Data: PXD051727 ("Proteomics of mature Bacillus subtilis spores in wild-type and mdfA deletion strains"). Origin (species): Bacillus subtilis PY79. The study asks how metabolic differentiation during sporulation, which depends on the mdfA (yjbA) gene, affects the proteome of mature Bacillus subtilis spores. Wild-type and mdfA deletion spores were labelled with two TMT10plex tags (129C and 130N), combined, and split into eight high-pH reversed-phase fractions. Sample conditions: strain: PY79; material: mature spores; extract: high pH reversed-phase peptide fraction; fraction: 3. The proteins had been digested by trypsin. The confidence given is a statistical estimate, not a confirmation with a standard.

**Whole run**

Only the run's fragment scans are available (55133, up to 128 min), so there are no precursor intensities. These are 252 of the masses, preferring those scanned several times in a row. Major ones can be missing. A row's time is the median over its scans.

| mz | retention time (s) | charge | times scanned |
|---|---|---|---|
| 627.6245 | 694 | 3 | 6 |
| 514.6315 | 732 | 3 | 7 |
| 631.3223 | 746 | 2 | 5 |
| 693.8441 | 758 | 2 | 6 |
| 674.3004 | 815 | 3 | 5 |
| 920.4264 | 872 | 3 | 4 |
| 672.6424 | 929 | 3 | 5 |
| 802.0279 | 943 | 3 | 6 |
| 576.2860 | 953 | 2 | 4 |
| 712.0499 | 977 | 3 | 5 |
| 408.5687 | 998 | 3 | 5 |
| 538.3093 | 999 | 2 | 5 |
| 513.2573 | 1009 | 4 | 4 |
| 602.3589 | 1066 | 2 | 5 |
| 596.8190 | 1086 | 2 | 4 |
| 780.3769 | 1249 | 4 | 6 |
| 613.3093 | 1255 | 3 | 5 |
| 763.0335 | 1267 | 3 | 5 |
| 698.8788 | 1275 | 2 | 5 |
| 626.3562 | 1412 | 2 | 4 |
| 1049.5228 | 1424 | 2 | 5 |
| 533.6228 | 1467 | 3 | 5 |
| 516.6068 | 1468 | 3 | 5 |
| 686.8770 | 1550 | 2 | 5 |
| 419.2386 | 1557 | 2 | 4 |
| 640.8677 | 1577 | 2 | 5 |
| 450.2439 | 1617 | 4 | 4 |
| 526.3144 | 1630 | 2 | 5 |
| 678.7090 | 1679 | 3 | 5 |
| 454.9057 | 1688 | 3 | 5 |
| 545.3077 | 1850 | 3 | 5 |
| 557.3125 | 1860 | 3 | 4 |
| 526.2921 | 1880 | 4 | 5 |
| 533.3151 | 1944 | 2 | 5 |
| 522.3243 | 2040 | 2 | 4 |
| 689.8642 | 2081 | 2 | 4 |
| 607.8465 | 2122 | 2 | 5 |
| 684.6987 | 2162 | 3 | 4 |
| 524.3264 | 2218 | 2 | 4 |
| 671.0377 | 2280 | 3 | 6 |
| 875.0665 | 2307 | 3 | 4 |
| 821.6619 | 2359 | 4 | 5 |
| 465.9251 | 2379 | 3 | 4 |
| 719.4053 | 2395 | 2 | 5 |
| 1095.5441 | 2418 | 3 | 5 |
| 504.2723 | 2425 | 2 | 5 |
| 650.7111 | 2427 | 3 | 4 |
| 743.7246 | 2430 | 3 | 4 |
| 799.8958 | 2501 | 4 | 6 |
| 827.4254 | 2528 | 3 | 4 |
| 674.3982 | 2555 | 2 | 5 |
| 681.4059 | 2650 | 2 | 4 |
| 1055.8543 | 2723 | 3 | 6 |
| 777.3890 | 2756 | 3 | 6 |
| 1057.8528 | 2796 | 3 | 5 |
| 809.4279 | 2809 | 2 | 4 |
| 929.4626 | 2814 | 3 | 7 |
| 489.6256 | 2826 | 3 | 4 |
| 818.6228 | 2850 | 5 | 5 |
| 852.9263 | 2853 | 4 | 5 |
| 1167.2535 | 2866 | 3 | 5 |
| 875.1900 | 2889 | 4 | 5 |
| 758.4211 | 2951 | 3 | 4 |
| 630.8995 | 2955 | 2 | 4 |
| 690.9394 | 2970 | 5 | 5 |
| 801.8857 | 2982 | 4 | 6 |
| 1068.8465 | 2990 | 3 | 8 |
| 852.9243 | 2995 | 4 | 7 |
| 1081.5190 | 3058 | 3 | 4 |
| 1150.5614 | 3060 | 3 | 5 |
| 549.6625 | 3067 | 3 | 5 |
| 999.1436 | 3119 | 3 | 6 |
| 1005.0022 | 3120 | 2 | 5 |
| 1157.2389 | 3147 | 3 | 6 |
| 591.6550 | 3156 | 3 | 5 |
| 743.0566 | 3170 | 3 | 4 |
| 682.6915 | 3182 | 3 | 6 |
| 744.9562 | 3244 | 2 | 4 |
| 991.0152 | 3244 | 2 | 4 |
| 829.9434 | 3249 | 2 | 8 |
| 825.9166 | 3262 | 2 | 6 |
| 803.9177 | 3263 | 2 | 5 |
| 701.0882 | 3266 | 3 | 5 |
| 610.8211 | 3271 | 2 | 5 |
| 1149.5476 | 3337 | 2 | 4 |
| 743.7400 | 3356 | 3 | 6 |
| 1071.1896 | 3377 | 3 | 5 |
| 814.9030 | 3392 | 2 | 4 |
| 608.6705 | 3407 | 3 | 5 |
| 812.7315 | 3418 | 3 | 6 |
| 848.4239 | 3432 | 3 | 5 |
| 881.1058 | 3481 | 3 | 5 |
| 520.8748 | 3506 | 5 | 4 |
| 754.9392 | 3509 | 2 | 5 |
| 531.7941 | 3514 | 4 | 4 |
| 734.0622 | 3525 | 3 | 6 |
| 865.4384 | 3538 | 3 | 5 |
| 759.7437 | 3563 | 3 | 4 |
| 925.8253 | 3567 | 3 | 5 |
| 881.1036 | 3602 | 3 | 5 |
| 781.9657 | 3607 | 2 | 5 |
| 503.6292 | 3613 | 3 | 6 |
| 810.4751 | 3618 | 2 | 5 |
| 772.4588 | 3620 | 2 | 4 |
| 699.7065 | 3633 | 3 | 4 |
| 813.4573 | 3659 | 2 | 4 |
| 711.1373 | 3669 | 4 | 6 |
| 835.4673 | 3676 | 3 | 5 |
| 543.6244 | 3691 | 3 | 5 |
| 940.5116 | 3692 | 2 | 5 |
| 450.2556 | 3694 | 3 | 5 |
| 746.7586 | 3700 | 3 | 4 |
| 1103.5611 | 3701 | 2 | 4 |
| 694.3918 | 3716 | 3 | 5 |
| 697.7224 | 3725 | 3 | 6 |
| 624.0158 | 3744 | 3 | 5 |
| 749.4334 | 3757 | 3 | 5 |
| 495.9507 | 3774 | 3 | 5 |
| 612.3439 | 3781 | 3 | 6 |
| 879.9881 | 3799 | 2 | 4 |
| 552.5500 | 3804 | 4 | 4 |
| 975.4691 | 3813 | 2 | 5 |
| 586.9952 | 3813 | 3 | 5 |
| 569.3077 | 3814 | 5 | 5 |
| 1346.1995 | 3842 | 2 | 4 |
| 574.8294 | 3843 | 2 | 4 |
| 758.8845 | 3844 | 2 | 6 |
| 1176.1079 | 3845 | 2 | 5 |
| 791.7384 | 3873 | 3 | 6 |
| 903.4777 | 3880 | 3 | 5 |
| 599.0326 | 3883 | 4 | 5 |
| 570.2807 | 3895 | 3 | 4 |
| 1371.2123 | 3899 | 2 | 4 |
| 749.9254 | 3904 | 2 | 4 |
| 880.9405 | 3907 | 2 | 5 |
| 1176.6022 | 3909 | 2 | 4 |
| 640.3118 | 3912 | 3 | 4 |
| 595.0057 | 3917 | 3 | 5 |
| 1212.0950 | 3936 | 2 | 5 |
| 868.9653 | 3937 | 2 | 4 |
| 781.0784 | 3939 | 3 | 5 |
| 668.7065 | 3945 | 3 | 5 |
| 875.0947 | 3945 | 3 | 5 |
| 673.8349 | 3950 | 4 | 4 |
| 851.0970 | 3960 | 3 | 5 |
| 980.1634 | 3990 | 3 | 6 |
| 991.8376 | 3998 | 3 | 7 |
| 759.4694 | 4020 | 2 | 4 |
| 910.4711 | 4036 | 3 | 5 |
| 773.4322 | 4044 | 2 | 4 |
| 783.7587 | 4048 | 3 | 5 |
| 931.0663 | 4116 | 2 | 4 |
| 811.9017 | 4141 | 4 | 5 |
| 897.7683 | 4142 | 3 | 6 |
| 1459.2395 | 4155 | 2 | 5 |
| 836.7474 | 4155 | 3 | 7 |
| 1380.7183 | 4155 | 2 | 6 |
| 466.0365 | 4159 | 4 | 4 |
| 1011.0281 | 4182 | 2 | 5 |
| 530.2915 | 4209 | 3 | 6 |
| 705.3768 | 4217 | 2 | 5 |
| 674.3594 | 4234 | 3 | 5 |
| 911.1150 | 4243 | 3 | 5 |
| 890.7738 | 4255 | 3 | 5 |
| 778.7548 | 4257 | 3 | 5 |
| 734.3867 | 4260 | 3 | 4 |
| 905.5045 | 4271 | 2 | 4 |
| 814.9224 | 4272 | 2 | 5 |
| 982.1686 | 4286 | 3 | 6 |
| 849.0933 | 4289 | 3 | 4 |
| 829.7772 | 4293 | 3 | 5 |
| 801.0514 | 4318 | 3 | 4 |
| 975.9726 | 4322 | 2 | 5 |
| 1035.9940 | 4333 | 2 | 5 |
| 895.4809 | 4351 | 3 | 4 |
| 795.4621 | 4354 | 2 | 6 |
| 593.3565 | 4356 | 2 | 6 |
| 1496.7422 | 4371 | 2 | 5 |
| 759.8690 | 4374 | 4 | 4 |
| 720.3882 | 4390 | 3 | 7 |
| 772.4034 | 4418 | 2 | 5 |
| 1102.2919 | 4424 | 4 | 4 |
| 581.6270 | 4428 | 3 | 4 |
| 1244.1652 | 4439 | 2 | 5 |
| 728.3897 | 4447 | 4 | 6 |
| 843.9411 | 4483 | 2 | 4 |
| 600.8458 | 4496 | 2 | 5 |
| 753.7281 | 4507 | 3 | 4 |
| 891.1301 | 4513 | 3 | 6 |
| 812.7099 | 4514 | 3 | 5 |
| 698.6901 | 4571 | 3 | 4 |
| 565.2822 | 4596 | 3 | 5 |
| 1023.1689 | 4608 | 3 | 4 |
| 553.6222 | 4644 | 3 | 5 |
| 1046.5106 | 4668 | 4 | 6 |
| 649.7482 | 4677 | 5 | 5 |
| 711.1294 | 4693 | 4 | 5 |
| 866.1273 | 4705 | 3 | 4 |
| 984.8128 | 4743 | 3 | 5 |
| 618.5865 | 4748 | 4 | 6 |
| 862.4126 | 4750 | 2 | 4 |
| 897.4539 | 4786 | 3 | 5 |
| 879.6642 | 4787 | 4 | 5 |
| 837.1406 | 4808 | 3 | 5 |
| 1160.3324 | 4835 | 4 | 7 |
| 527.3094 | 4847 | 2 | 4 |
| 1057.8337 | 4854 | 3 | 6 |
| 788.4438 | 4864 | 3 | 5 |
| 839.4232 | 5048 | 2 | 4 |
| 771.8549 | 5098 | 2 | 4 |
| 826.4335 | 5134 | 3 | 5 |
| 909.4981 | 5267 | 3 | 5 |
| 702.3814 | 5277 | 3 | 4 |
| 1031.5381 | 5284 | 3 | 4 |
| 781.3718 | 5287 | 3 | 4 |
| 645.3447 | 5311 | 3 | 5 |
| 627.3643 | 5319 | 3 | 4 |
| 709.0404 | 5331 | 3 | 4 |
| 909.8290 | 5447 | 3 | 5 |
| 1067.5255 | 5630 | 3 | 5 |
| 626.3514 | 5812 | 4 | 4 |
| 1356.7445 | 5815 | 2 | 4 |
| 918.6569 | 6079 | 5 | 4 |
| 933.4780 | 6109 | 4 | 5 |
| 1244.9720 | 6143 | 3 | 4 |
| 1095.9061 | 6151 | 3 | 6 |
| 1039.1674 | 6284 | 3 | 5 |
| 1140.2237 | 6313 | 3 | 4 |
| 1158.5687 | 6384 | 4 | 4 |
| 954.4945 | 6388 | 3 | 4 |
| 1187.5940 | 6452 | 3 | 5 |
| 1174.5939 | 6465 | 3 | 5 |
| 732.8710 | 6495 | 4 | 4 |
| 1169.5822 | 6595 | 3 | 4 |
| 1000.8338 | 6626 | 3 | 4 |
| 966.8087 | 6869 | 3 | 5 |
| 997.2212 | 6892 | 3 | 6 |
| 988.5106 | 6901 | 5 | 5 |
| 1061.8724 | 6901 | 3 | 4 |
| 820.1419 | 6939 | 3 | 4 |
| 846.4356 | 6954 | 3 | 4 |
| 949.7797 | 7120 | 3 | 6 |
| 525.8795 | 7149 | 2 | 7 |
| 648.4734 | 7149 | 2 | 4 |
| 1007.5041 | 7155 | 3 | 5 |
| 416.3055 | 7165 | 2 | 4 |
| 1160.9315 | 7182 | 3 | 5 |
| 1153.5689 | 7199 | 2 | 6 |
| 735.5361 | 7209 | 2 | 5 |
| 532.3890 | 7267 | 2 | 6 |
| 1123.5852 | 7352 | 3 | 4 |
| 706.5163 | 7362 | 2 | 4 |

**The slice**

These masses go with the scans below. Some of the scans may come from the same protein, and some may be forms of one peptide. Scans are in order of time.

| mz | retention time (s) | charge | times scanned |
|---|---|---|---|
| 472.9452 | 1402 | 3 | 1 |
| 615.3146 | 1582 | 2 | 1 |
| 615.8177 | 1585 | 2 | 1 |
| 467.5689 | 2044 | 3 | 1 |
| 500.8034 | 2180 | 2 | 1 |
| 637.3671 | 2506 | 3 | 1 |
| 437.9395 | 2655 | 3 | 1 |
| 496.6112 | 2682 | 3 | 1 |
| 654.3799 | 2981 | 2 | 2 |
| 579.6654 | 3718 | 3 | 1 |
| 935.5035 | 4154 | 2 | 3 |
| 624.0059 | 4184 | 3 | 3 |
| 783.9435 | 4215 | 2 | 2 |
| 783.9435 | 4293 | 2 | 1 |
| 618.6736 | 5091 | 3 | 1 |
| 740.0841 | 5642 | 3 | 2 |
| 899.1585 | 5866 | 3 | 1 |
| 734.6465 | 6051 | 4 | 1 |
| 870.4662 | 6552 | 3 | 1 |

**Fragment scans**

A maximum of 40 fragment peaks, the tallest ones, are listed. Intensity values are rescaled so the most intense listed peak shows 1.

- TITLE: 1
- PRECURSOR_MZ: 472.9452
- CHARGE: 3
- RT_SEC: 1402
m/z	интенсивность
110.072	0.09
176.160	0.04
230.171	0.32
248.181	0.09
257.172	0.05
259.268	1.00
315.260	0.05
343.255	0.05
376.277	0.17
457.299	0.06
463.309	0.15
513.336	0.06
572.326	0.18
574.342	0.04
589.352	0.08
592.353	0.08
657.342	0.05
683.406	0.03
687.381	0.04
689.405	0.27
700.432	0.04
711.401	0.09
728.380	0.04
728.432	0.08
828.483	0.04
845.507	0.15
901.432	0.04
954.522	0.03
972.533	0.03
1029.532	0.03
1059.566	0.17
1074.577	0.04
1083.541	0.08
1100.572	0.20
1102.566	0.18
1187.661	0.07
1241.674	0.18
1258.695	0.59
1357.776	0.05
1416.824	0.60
Suggested sequence: (+229.16)-LNDRPESK(+229.16)
Probability correct: 99%
From: ATP-dependent RNA helicase DbpA (dbpA, P42305)
Fragment ions: {"1416.82": "parent", "230.17": "cleaved tag", "689.41": "y4", "572.33": "b3", "376.28": "y1", "845.51": "y5", "463.31": "y2", "711.40": "b4-NH3", "728.43": "b4", "592.35": "y3", "457.30": "b2", "343.26": "b1", "315.26": "a1", "1074.58": "y7", "700.43": "a4", "574.34": "y3-H2O", "828.48": "y5-NH3", "954.52": "b6"}

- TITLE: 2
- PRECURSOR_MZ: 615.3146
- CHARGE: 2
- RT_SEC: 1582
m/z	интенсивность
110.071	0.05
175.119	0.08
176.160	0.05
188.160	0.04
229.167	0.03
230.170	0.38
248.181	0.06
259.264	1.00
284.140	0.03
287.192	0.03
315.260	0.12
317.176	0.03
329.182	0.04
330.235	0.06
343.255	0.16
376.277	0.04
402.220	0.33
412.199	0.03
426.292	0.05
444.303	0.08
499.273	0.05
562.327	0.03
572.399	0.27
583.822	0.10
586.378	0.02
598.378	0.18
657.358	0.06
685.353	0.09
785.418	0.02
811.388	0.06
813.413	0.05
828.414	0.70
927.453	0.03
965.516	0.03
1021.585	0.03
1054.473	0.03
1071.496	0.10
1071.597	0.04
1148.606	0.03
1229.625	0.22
Suggested sequence: (+229.16)-GDPWQNQR
Probability correct: 99%
From: Uncharacterized oxidoreductase YuiH (yuiH, O32103)
Fragment ions: {"828.41": "y6", "230.17": "cleaved tag", "402.22": "b2", "1229.63": "parent", "685.35": "b4", "175.12": "y1", "811.39": "y6-NH3", "657.36": "a4", "499.27": "b3", "813.41": "b5", "412.20": "internal-PWQ", "287.19": "b1", "927.45": "b6", "785.42": "a5"}

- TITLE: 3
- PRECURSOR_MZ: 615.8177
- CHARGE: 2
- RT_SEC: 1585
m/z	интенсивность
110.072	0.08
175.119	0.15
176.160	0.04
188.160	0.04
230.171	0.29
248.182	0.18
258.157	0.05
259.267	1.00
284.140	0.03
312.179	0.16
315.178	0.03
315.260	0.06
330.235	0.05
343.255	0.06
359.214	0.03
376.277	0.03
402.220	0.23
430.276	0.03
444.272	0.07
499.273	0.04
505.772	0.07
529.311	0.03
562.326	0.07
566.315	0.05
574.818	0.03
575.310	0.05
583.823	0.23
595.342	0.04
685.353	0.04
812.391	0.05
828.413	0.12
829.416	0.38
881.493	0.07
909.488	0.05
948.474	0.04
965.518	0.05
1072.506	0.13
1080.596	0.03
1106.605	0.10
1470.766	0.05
Suggested sequence: (+229.16)-GDPWQNQR isolated at M+1
Probability correct: 60%
From: Uncharacterized oxidoreductase YuiH (yuiH, O32103), if the peptide is right
Fragment ions: {"829.42": "y6 13C", "230.17": "cleaved tag", "402.22": "b2", "175.12": "y1", "828.41": "y6", "685.35": "b4", "499.27": "b3"}

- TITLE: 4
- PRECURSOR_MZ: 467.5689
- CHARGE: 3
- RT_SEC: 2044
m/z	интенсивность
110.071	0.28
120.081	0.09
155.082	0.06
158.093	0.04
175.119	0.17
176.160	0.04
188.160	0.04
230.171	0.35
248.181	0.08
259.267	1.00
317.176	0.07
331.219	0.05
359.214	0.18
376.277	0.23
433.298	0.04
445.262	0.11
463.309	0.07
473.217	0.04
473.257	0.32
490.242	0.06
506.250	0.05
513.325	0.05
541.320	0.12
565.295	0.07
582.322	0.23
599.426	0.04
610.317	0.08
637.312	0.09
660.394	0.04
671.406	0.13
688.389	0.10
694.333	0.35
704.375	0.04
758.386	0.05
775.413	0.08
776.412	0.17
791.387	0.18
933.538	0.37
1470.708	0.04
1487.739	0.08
Suggested sequence: (+229.16)-ENHPGFWER
Probability correct: 99%
From: Uncharacterized oxidoreductase YuiH (yuiH, O32103)
Fragment ions: {"694.33": "y5", "230.17": "cleaved tag", "473.26": "b2", "110.07": "H immonium", "582.32": "a3", "359.21": "b1", "791.39": "y6", "175.12": "y1", "445.26": "a2", "120.08": "F immonium", "637.31": "y4", "610.32": "b3", "155.08": "internal-PG", "490.24": "y3", "331.22": "a1", "158.09": "y1-NH3", "473.22": "y3-NH3"}

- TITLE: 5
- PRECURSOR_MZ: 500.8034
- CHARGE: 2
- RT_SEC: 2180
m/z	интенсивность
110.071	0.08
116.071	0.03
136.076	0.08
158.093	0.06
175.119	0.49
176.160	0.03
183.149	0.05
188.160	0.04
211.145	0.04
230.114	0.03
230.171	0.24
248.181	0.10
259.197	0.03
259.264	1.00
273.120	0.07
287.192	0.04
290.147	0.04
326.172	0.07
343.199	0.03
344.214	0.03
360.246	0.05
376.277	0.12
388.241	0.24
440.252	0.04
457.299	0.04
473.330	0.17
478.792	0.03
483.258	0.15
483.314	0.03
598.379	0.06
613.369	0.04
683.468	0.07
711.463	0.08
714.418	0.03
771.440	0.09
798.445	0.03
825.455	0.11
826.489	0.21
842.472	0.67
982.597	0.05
Suggested sequence: (+229.16)-GTLPLDR
Probability correct: 95%
From: ATP-dependent RNA helicase DbpA (dbpA, P42305) (or a close relative)
Fragment ions: {"175.12": "y1", "230.17": "cleaved tag", "388.24": "b2", "826.49": "b6", "473.33": "a3", "483.26": "y4-NH3", "711.46": "b5", "683.47": "a5", "326.17": "internal-PLD", "273.12": "y2-NH3", "158.09": "y1-NH3", "598.38": "b4", "360.25": "a2", "290.15": "y2", "287.19": "b1", "613.37": "y5", "714.42": "y6", "259.20": "a1", "483.31": "b3-H2O"}

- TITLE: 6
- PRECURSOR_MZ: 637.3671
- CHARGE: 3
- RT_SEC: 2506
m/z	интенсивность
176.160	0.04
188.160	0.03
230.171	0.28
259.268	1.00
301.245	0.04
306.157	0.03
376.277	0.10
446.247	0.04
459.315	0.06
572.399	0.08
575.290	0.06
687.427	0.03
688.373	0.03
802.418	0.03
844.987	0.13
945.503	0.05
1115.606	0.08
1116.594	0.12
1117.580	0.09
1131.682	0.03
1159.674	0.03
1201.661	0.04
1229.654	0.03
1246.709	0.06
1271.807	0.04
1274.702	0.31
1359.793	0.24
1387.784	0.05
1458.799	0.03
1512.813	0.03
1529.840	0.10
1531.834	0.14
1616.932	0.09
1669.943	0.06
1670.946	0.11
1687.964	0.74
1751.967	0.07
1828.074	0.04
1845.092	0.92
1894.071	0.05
Suggested sequence: (+229.16)-SEELNK(+229.16)DIM(+15.99)K(+229.16)
Probability correct: 90%
From: ATP-dependent RNA helicase DbpA (dbpA, P42305)
Fragment ions: {"1274.70": "b7", "230.17": "cleaved tag", "1359.79": "a8", "376.28": "y1", "572.40": "y3-CH4SO", "459.32": "y2-CH4SO", "575.29": "b3", "1246.71": "a7", "1387.78": "b8", "446.25": "b2", "1271.81": "y7-CH4SO", "687.43": "y4-CH4SO", "802.42": "b5", "1131.68": "a6", "688.37": "b4", "1159.67": "b6"}

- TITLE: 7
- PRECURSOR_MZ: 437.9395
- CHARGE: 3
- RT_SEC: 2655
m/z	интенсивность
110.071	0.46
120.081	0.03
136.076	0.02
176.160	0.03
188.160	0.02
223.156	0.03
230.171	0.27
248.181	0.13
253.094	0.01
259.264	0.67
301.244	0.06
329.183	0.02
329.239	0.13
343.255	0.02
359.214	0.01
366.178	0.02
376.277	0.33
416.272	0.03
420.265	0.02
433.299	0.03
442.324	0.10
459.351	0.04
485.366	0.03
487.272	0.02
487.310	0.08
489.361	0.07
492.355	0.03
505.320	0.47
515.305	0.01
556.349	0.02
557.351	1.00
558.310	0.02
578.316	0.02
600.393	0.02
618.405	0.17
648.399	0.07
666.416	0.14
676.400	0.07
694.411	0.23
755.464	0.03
Suggested sequence: (+229.16)-VLDHIEK(+229.16)
Probability correct: 99%
From: ATP-dependent RNA helicase DbpA (dbpA, P42305)
Fragment ions: {"557.35": "b3", "505.32": "y2", "110.07": "H immonium", "376.28": "y1", "230.17": "cleaved tag", "694.41": "b4", "618.41": "y3", "666.42": "a4", "329.24": "b1", "442.32": "b2", "487.31": "y2-H2O", "676.40": "b4-H2O", "301.24": "a1", "755.46": "y4", "600.39": "y3-H2O", "366.18": "internal-LDH", "253.09": "internal-DH"}

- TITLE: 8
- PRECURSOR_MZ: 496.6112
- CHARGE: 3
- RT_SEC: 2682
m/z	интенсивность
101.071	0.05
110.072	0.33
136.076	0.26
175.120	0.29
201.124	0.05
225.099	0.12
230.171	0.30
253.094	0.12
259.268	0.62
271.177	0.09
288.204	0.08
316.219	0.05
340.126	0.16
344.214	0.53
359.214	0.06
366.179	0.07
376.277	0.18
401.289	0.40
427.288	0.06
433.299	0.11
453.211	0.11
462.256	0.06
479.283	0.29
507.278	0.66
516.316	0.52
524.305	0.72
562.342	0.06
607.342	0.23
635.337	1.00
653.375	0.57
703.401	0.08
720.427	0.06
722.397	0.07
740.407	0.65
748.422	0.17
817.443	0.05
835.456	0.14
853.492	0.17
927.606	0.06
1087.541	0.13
Suggested sequence: (+229.16)-NYQISHDILR
Probability correct: 99%
From: ATP-dependent RNA helicase DbpA (dbpA, P42305)
Fragment ions: {"635.34": "b3", "507.28": "b2", "740.41": "y6", "653.38": "y5", "344.21": "b1", "516.32": "y4", "401.29": "y3", "110.07": "H immonium", "230.17": "cleaved tag", "479.28": "a2", "175.12": "y1", "136.08": "Y immonium", "607.34": "a3", "748.42": "b4", "853.49": "y7", "340.13": "internal-SHD", "835.46": "b5", "1087.54": "b7", "253.09": "internal-HD", "225.10": "internal-SH", "453.21": "internal-ISHD", "271.18": "y2-NH3", "288.20": "y2", "366.18": "internal-HDI", "722.40": "y6-H2O", "720.43": "a4", "101.07": "Q immonium", "316.22": "a1", "201.12": "internal-IS", "817.44": "b5-H2O"}

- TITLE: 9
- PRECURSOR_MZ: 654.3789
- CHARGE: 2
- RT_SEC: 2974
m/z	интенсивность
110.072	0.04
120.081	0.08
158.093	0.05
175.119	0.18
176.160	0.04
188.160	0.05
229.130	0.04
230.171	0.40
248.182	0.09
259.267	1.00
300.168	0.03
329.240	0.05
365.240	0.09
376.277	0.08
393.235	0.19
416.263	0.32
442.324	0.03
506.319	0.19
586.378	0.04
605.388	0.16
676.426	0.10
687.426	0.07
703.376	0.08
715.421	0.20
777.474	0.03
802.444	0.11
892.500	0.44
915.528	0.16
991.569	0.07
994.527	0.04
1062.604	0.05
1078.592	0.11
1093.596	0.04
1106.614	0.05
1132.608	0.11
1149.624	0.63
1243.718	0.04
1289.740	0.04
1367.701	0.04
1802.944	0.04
Suggested sequence: (+229.16)-YLVATDVAAR
Probability correct: 99%
From: ATP-dependent RNA helicase DbpA (dbpA, P42305)
Fragment ions: {"892.50": "b6", "230.17": "cleaved tag", "416.26": "y4", "393.24": "b1", "506.32": "b2", "175.12": "y1", "915.53": "y9", "605.39": "b3", "802.44": "y8", "676.43": "b4", "365.24": "a1", "703.38": "y7", "991.57": "b7", "1062.60": "b8", "158.09": "y1-NH3", "229.13": "y2-NH3", "777.47": "b5", "300.17": "y3-NH3"}

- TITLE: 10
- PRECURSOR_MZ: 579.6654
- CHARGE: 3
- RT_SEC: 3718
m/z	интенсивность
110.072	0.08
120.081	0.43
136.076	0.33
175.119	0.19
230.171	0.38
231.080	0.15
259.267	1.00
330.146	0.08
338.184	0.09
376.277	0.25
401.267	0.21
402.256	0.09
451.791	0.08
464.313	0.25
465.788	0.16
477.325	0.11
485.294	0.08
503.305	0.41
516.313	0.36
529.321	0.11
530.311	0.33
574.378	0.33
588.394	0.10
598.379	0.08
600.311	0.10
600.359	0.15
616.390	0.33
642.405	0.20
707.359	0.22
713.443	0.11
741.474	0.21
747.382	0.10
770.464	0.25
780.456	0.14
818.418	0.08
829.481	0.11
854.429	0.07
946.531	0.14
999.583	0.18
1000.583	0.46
Suggested sequence: (+229.16)-ALEGLGYTEPTK(+229.16)
Probability correct: 99%
From: ATP-dependent RNA helicase DbpA (dbpA, P42305)
Fragment ions: {"230.17": "cleaved tag", "136.08": "Y immonium", "574.38": "y3", "770.46": "b6", "376.28": "y1", "600.36": "b4", "477.33": "y2", "713.44": "b5"}

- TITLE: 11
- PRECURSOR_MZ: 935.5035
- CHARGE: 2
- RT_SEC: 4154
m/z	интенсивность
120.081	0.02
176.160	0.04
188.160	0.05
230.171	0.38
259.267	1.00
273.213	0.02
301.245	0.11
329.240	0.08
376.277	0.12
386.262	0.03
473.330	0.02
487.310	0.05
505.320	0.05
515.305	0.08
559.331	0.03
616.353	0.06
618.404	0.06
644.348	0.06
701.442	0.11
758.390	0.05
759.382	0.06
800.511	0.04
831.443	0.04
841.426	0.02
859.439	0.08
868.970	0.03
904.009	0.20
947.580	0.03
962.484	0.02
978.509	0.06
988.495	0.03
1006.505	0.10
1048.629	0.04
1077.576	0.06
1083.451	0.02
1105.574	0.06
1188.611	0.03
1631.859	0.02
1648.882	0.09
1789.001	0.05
Suggested sequence: (+229.16)-VGEENTFVM(+15.99)LEK(+229.16)
Probability correct: 99%
From: Putative monooxygenase YcnE (ycnE, P94425)
Fragment ions: {"230.17": "cleaved tag", "376.28": "y1", "701.44": "y4-CH4SO", "301.25": "a1", "1006.51": "b7", "515.31": "b3", "859.44": "b6", "329.24": "b1", "978.51": "a7", "1105.57": "b8", "618.40": "y3", "1077.58": "a8", "644.35": "b4", "616.35": "a4", "505.32": "y2", "758.39": "b5", "487.31": "a3", "800.51": "y5-CH4SO", "831.44": "a6", "1048.63": "y7-CH4SO", "1188.61": "b9-CH4SO", "386.26": "b2", "947.58": "y6-CH4SO", "988.50": "b7-H2O", "841.43": "b6-H2O", "120.08": "F immonium"}

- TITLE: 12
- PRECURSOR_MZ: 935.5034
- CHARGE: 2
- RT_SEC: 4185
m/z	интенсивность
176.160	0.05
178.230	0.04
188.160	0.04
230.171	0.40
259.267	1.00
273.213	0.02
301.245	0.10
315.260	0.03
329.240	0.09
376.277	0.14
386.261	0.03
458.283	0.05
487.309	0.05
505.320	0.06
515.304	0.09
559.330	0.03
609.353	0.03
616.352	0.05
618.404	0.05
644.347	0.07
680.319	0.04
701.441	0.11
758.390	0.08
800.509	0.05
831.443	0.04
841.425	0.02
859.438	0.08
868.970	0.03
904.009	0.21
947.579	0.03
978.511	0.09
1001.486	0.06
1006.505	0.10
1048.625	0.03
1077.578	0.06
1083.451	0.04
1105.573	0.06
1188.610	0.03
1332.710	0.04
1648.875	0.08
The same precursor as scan 11. The peaks in common include scan 11's b4, b5, b6, b7, b8, y1, y2 and y3.
Suggested sequence: (+229.16)-VGEENTFVM(+15.99)LEK(+229.16)
Probability correct: 99%
From: Putative monooxygenase YcnE (ycnE, P94425)
Fragment ions: {"230.17": "cleaved tag", "376.28": "y1", "701.44": "y4-CH4SO", "1006.51": "b7", "301.25": "a1", "978.51": "a7", "515.30": "b3", "329.24": "b1", "859.44": "b6", "758.39": "b5", "644.35": "b4", "1105.57": "b8", "1077.58": "a8", "505.32": "y2", "618.40": "y3", "487.31": "a3", "616.35": "a4", "800.51": "y5-CH4SO", "831.44": "a6", "386.26": "b2", "1188.61": "b9-CH4SO", "1048.63": "y7-CH4SO", "947.58": "y6-CH4SO", "841.43": "b6-H2O"}

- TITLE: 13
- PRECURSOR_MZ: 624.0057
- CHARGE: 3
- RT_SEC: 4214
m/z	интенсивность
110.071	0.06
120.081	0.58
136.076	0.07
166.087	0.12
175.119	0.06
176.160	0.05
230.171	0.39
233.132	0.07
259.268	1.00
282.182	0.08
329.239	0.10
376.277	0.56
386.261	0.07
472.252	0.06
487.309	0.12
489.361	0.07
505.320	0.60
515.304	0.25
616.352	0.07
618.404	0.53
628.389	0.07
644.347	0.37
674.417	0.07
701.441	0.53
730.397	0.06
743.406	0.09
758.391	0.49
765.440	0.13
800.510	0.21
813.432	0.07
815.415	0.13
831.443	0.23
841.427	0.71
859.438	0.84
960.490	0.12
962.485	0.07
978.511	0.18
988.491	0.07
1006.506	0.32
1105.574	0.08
Same neutral mass as scan 11, in a different charge state. The peaks in common include scan 11's b4, b5, b6, b7, b8, y1, y2 and y3.
Suggested sequence: (+229.16)-VGEENTFVM(+15.99)LEK(+229.16)
Probability correct: 99%
From: Putative monooxygenase YcnE (ycnE, P94425)
Fragment ions: {"859.44": "b6", "841.43": "b6-H2O", "505.32": "y2", "120.08": "F immonium", "376.28": "y1", "701.44": "y4-CH4SO", "618.40": "y3", "758.39": "b5", "230.17": "cleaved tag", "644.35": "b4", "1006.51": "b7", "515.30": "b3", "831.44": "a6", "800.51": "y5-CH4SO", "978.51": "a7", "765.44": "y4", "487.31": "a3", "329.24": "b1", "1105.57": "b8", "616.35": "a4", "386.26": "b2", "988.49": "b7-H2O", "730.40": "a5"}

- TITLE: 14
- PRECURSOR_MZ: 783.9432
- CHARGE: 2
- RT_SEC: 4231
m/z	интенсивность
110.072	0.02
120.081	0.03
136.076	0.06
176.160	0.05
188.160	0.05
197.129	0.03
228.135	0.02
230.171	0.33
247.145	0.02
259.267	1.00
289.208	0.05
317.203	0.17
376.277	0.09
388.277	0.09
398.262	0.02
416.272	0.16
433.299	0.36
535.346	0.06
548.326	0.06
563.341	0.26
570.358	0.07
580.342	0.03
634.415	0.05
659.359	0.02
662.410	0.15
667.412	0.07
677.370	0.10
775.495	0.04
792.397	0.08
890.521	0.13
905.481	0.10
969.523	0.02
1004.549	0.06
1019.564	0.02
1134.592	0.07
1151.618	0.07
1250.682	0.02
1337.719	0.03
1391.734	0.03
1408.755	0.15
Suggested sequence: (+229.16)-QFDDTLLEK(+229.16)
Probability correct: 60%
From: Probable endonuclease 4 (nfo, P54476), if the peptide is right
Fragment ions: {"230.17": "cleaved tag", "376.28": "y1", "120.08": "F immonium"}

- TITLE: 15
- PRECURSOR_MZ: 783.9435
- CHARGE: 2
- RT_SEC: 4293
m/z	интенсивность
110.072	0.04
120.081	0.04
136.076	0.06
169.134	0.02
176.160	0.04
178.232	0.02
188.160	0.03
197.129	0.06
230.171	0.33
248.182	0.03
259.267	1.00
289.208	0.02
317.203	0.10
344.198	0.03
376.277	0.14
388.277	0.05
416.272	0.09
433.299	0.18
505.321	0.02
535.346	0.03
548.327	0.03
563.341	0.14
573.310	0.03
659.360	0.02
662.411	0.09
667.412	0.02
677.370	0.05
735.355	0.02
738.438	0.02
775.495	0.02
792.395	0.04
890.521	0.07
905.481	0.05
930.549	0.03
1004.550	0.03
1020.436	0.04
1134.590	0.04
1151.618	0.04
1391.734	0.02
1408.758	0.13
Suggested sequence: (+229.16)-QFDDTLLEK(+229.16)
Probability correct: 90%
From: Probable endonuclease 4 (nfo, P54476)
Fragment ions: {"230.17": "cleaved tag", "376.28": "y1", "120.08": "F immonium", "930.55": "y6-NH3", "505.32": "y2", "735.36": "b4"}

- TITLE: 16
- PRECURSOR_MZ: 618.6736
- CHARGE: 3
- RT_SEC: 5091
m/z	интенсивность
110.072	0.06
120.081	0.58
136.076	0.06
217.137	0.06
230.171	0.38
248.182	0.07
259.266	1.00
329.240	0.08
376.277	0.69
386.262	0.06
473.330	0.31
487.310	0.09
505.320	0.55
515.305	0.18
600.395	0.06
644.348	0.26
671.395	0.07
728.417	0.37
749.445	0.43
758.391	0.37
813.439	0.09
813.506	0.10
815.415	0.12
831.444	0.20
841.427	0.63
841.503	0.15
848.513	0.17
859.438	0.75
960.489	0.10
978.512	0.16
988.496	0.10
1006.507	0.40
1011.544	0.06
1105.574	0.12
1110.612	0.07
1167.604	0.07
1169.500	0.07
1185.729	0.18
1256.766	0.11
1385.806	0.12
Relative to scan 12, the neutral mass is about 15.99 Da lighter. Shared peaks include scan 12's b3, b4, b5, b6, b7, b8, y1 and y2.
Suggested sequence: (+229.16)-VGEENTFVMLEK(+229.16)
Probability correct: 99%
From: Putative monooxygenase YcnE (ycnE, P94425)
Fragment ions: {"859.44": "b6", "376.28": "y1", "841.43": "b6-H2O", "120.08": "F immonium", "505.32": "y2", "749.45": "y4", "1006.51": "b7", "230.17": "cleaved tag", "758.39": "b5", "644.35": "b4", "831.44": "a6", "515.31": "b3", "848.51": "y5", "978.51": "a7", "1105.57": "b8", "988.50": "b7-H2O", "487.31": "a3", "329.24": "b1", "600.40": "y3-H2O", "386.26": "b2"}

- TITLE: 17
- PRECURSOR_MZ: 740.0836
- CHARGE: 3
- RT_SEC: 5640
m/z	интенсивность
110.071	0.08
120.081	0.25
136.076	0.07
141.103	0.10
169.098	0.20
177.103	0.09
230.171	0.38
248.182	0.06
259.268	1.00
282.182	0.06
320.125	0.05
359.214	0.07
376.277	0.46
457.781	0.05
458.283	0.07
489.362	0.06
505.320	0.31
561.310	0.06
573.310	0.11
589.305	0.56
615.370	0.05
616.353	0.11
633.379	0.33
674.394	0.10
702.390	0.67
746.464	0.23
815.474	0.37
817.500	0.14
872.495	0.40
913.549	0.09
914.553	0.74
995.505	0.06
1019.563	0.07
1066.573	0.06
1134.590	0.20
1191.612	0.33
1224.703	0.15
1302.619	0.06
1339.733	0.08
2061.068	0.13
Suggested sequence: (+229.16)-ETEIIGFDGIPALQEK(+229.16)
Probability correct: 99%
From: UPF0157 protein YqkA (yqkA, P54564)
Fragment ions: {"914.55": "y6", "702.39": "b4", "589.31": "b3", "376.28": "y1", "872.50": "b6", "230.17": "cleaved tag", "815.47": "b5", "1191.61": "b9", "633.38": "y3", "505.32": "y2", "120.08": "F immonium", "746.46": "y4", "1134.59": "b8", "169.10": "internal-PA", "817.50": "y5", "616.35": "y3-NH3", "141.10": "internal-PA-CO", "674.39": "a4", "359.21": "b1", "1019.56": "b7", "561.31": "a3", "282.18": "internal-IPA", "457.78": "y6++", "320.13": "internal-GFD", "615.37": "y3-H2O"}

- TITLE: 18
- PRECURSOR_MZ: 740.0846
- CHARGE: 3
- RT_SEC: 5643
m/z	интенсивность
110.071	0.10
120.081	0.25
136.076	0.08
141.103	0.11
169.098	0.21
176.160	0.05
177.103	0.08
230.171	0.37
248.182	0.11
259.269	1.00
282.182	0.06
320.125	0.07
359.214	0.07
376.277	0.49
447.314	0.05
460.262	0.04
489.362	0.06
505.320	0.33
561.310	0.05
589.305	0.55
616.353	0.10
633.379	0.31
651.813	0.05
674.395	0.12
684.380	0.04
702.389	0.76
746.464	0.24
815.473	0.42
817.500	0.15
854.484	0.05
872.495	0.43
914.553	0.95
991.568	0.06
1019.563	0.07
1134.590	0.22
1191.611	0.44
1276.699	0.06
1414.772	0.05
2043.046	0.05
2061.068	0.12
The same precursor as scan 17 and at about the same time. Shared peaks include scan 17's b8, b9, y1, y2, y3, y4, y5 and y6.
Suggested sequence: (+229.16)-ETEIIGFDGIPALQEK(+229.16)
Probability correct: 99%
From: UPF0157 protein YqkA (yqkA, P54564)
Fragment ions: {"914.55": "y6", "702.39": "b4", "589.31": "b3", "376.28": "y1", "1191.61": "b9", "872.50": "b6", "815.47": "b5", "230.17": "cleaved tag", "505.32": "y2", "633.38": "y3", "120.08": "F immonium", "746.46": "y4", "1134.59": "b8", "169.10": "internal-PA", "817.50": "y5", "674.40": "a4", "141.10": "internal-PA-CO", "616.35": "y3-NH3", "1019.56": "b7", "359.21": "b1", "320.13": "internal-GFD", "282.18": "internal-IPA", "991.57": "a7", "561.31": "a3", "854.48": "b6-H2O", "684.38": "b4-H2O", "460.26": "b2"}

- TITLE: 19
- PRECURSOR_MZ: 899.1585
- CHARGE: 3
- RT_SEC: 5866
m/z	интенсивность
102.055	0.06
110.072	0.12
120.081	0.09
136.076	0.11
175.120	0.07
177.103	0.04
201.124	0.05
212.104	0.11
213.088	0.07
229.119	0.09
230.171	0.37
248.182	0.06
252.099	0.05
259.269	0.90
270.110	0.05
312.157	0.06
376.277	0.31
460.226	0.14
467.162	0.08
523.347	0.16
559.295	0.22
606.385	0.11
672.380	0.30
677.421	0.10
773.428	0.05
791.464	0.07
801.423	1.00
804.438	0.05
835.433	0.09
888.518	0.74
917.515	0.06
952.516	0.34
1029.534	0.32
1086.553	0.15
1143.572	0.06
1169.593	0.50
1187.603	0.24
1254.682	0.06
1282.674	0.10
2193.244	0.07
Suggested sequence: (+229.16)-DDVIEVEGTIVETLPNAM(+15.99)FK(+229.16) isolated at M+1
Probability correct: 90%
From: Translation initiation factor IF-1 (infA, P20458)
Fragment ions: {"801.42": "b5", "888.52": "y6-CH4SO", "1169.59": "b9-H2O", "230.17": "cleaved tag", "952.52": "y6", "1029.53": "b7", "376.28": "y1", "672.38": "b4", "1187.60": "b9", "559.30": "b3", "523.35": "y2", "1086.55": "b8", "460.23": "b2", "606.39": "y3-CH4SO", "212.10": "internal-PN", "677.42": "y4-CH4SO", "1282.67": "b10-H2O", "120.08": "F immonium", "229.12": "internal-EV", "791.46": "y5-CH4SO", "102.06": "E immonium", "773.43": "a5", "201.12": "internal-EV-CO"}

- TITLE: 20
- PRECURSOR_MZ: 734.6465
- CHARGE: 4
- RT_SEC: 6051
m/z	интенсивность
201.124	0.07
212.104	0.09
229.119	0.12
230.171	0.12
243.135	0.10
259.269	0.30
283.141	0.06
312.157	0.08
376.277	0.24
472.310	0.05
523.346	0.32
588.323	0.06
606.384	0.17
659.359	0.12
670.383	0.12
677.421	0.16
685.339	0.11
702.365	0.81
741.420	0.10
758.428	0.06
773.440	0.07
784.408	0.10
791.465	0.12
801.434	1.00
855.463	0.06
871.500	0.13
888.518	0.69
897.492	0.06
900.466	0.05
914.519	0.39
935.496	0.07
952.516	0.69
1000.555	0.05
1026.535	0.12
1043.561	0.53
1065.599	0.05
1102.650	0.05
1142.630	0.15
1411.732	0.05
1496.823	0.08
Suggested sequence: (+42.01)-AK(+229.16)DDVIEVEGTIVETLPNAM(+15.99)FK(+229.16)
Probability correct: 90%
From: Translation initiation factor IF-1 (infA, P20458)
Fragment ions: {"888.52": "y6-CH4SO", "952.52": "y6", "523.35": "y2", "376.28": "y1", "606.38": "y3-CH4SO", "677.42": "y4-CH4SO", "230.17": "cleaved tag", "670.38": "y3", "791.47": "y5-CH4SO", "741.42": "y4", "935.50": "y6-NH3", "855.46": "y5", "588.32": "internal-K(+229.16)DD", "283.14": "internal-PNA", "1411.73": "b11-NH3", "1102.65": "y8-CH4SO", "1065.60": "y7"}

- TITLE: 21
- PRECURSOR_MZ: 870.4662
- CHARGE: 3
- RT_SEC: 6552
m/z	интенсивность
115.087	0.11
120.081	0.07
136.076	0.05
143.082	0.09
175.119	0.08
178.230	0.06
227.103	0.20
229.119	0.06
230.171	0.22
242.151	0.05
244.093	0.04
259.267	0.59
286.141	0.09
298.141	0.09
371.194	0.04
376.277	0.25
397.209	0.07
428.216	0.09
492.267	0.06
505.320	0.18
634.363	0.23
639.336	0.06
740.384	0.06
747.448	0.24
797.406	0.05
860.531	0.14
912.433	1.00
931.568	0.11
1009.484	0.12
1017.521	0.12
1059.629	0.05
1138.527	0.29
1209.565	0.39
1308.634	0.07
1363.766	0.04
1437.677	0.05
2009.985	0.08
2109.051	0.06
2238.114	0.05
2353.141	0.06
Suggested sequence: (+229.16)-FDFTGDPEAVELQALIEEK(+229.16)
Probability correct: 99%
From: Mannitol-1-phosphate 5-dehydrogenase (mtlD, P42957)
Fragment ions: {"912.43": "b6", "1209.57": "b9", "1138.53": "b8", "376.28": "y1", "747.45": "y4", "634.36": "y3", "230.17": "cleaved tag", "227.10": "internal-PE", "505.32": "y2", "860.53": "y5", "1009.48": "b7", "931.57": "y6", "298.14": "internal-PEA", "1308.63": "b10", "120.08": "F immonium", "397.21": "internal-PEAV", "492.27": "b2", "229.12": "internal-VE", "639.34": "b3", "740.38": "b4", "1437.68": "b11", "1059.63": "y7", "797.41": "b5", "242.15": "internal-LQ", "371.19": "internal-ELQ"}

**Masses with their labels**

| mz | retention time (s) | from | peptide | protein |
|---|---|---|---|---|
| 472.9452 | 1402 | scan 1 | (+229.16)-LNDRPESK(+229.16) | dbpA |
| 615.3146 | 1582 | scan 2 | (+229.16)-GDPWQNQR | yuiH |
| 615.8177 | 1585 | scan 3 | (+229.16)-GDPWQNQR isolated at M+1 (uncertain) | yuiH, if the peptide is right |
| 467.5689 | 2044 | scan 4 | (+229.16)-ENHPGFWER | yuiH |
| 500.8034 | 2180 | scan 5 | (+229.16)-GTLPLDR | dbpA (or a close relative) |
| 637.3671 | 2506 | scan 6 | (+229.16)-SEELNK(+229.16)DIM(+15.99)K(+229.16) | dbpA |
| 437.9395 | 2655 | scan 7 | (+229.16)-VLDHIEK(+229.16) | dbpA |
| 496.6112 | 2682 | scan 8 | (+229.16)-NYQISHDILR | dbpA |
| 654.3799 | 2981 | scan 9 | (+229.16)-YLVATDVAAR | dbpA |
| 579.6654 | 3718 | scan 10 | (+229.16)-ALEGLGYTEPTK(+229.16) | dbpA |
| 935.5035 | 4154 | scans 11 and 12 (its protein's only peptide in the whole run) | (+229.16)-VGEENTFVM(+15.99)LEK(+229.16) | ycnE (rests on one peptide) |
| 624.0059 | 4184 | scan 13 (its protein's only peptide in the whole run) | (+229.16)-VGEENTFVM(+15.99)LEK(+229.16) | ycnE (rests on one peptide) |
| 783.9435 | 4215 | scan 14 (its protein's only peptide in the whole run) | (+229.16)-QFDDTLLEK(+229.16) (uncertain) | nfo, if the peptide is right (rests on one peptide) |
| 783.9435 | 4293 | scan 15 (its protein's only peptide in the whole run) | (+229.16)-QFDDTLLEK(+229.16) | nfo (rests on one peptide) |
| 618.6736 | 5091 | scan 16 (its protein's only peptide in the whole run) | (+229.16)-VGEENTFVMLEK(+229.16) | ycnE (rests on one peptide) |
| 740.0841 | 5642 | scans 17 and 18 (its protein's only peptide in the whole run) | (+229.16)-ETEIIGFDGIPALQEK(+229.16) | yqkA (rests on one peptide) |
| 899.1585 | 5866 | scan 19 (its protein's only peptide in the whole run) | (+229.16)-DDVIEVEGTIVETLPNAM(+15.99)FK(+229.16) isolated at M+1 | infA (rests on one peptide) |
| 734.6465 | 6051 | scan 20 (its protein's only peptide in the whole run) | (+42.01)-AK(+229.16)DDVIEVEGTIVETLPNAM(+15.99)FK(+229.16) | infA (rests on one peptide) |
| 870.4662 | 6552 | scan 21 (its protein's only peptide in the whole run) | (+229.16)-FDFTGDPEAVELQALIEEK(+229.16) | mtlD (rests on one peptide) |

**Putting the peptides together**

- Scans 1, 5, 6, 7, 8, 9 and 10: 7 peptides of ATP-dependent RNA helicase DbpA (dbpA, P42305). These scans cover residues 6-27, 131-144, 293-302, 385-392 and 396-405 of its 479 residues. 1 of the peptides could also come from a close relative.
- Scans 2 and 4: 2 peptides of Uncharacterized oxidoreductase YuiH (yuiH, O32103). These scans cover residues 172-180 and 187-194 of its 198 residues. Scan 3 may belong here too.
- Scans 19 and 20: 2 peptides of Translation initiation factor IF-1 (infA, P20458). These scans cover residues 2-23 of its 72 residues.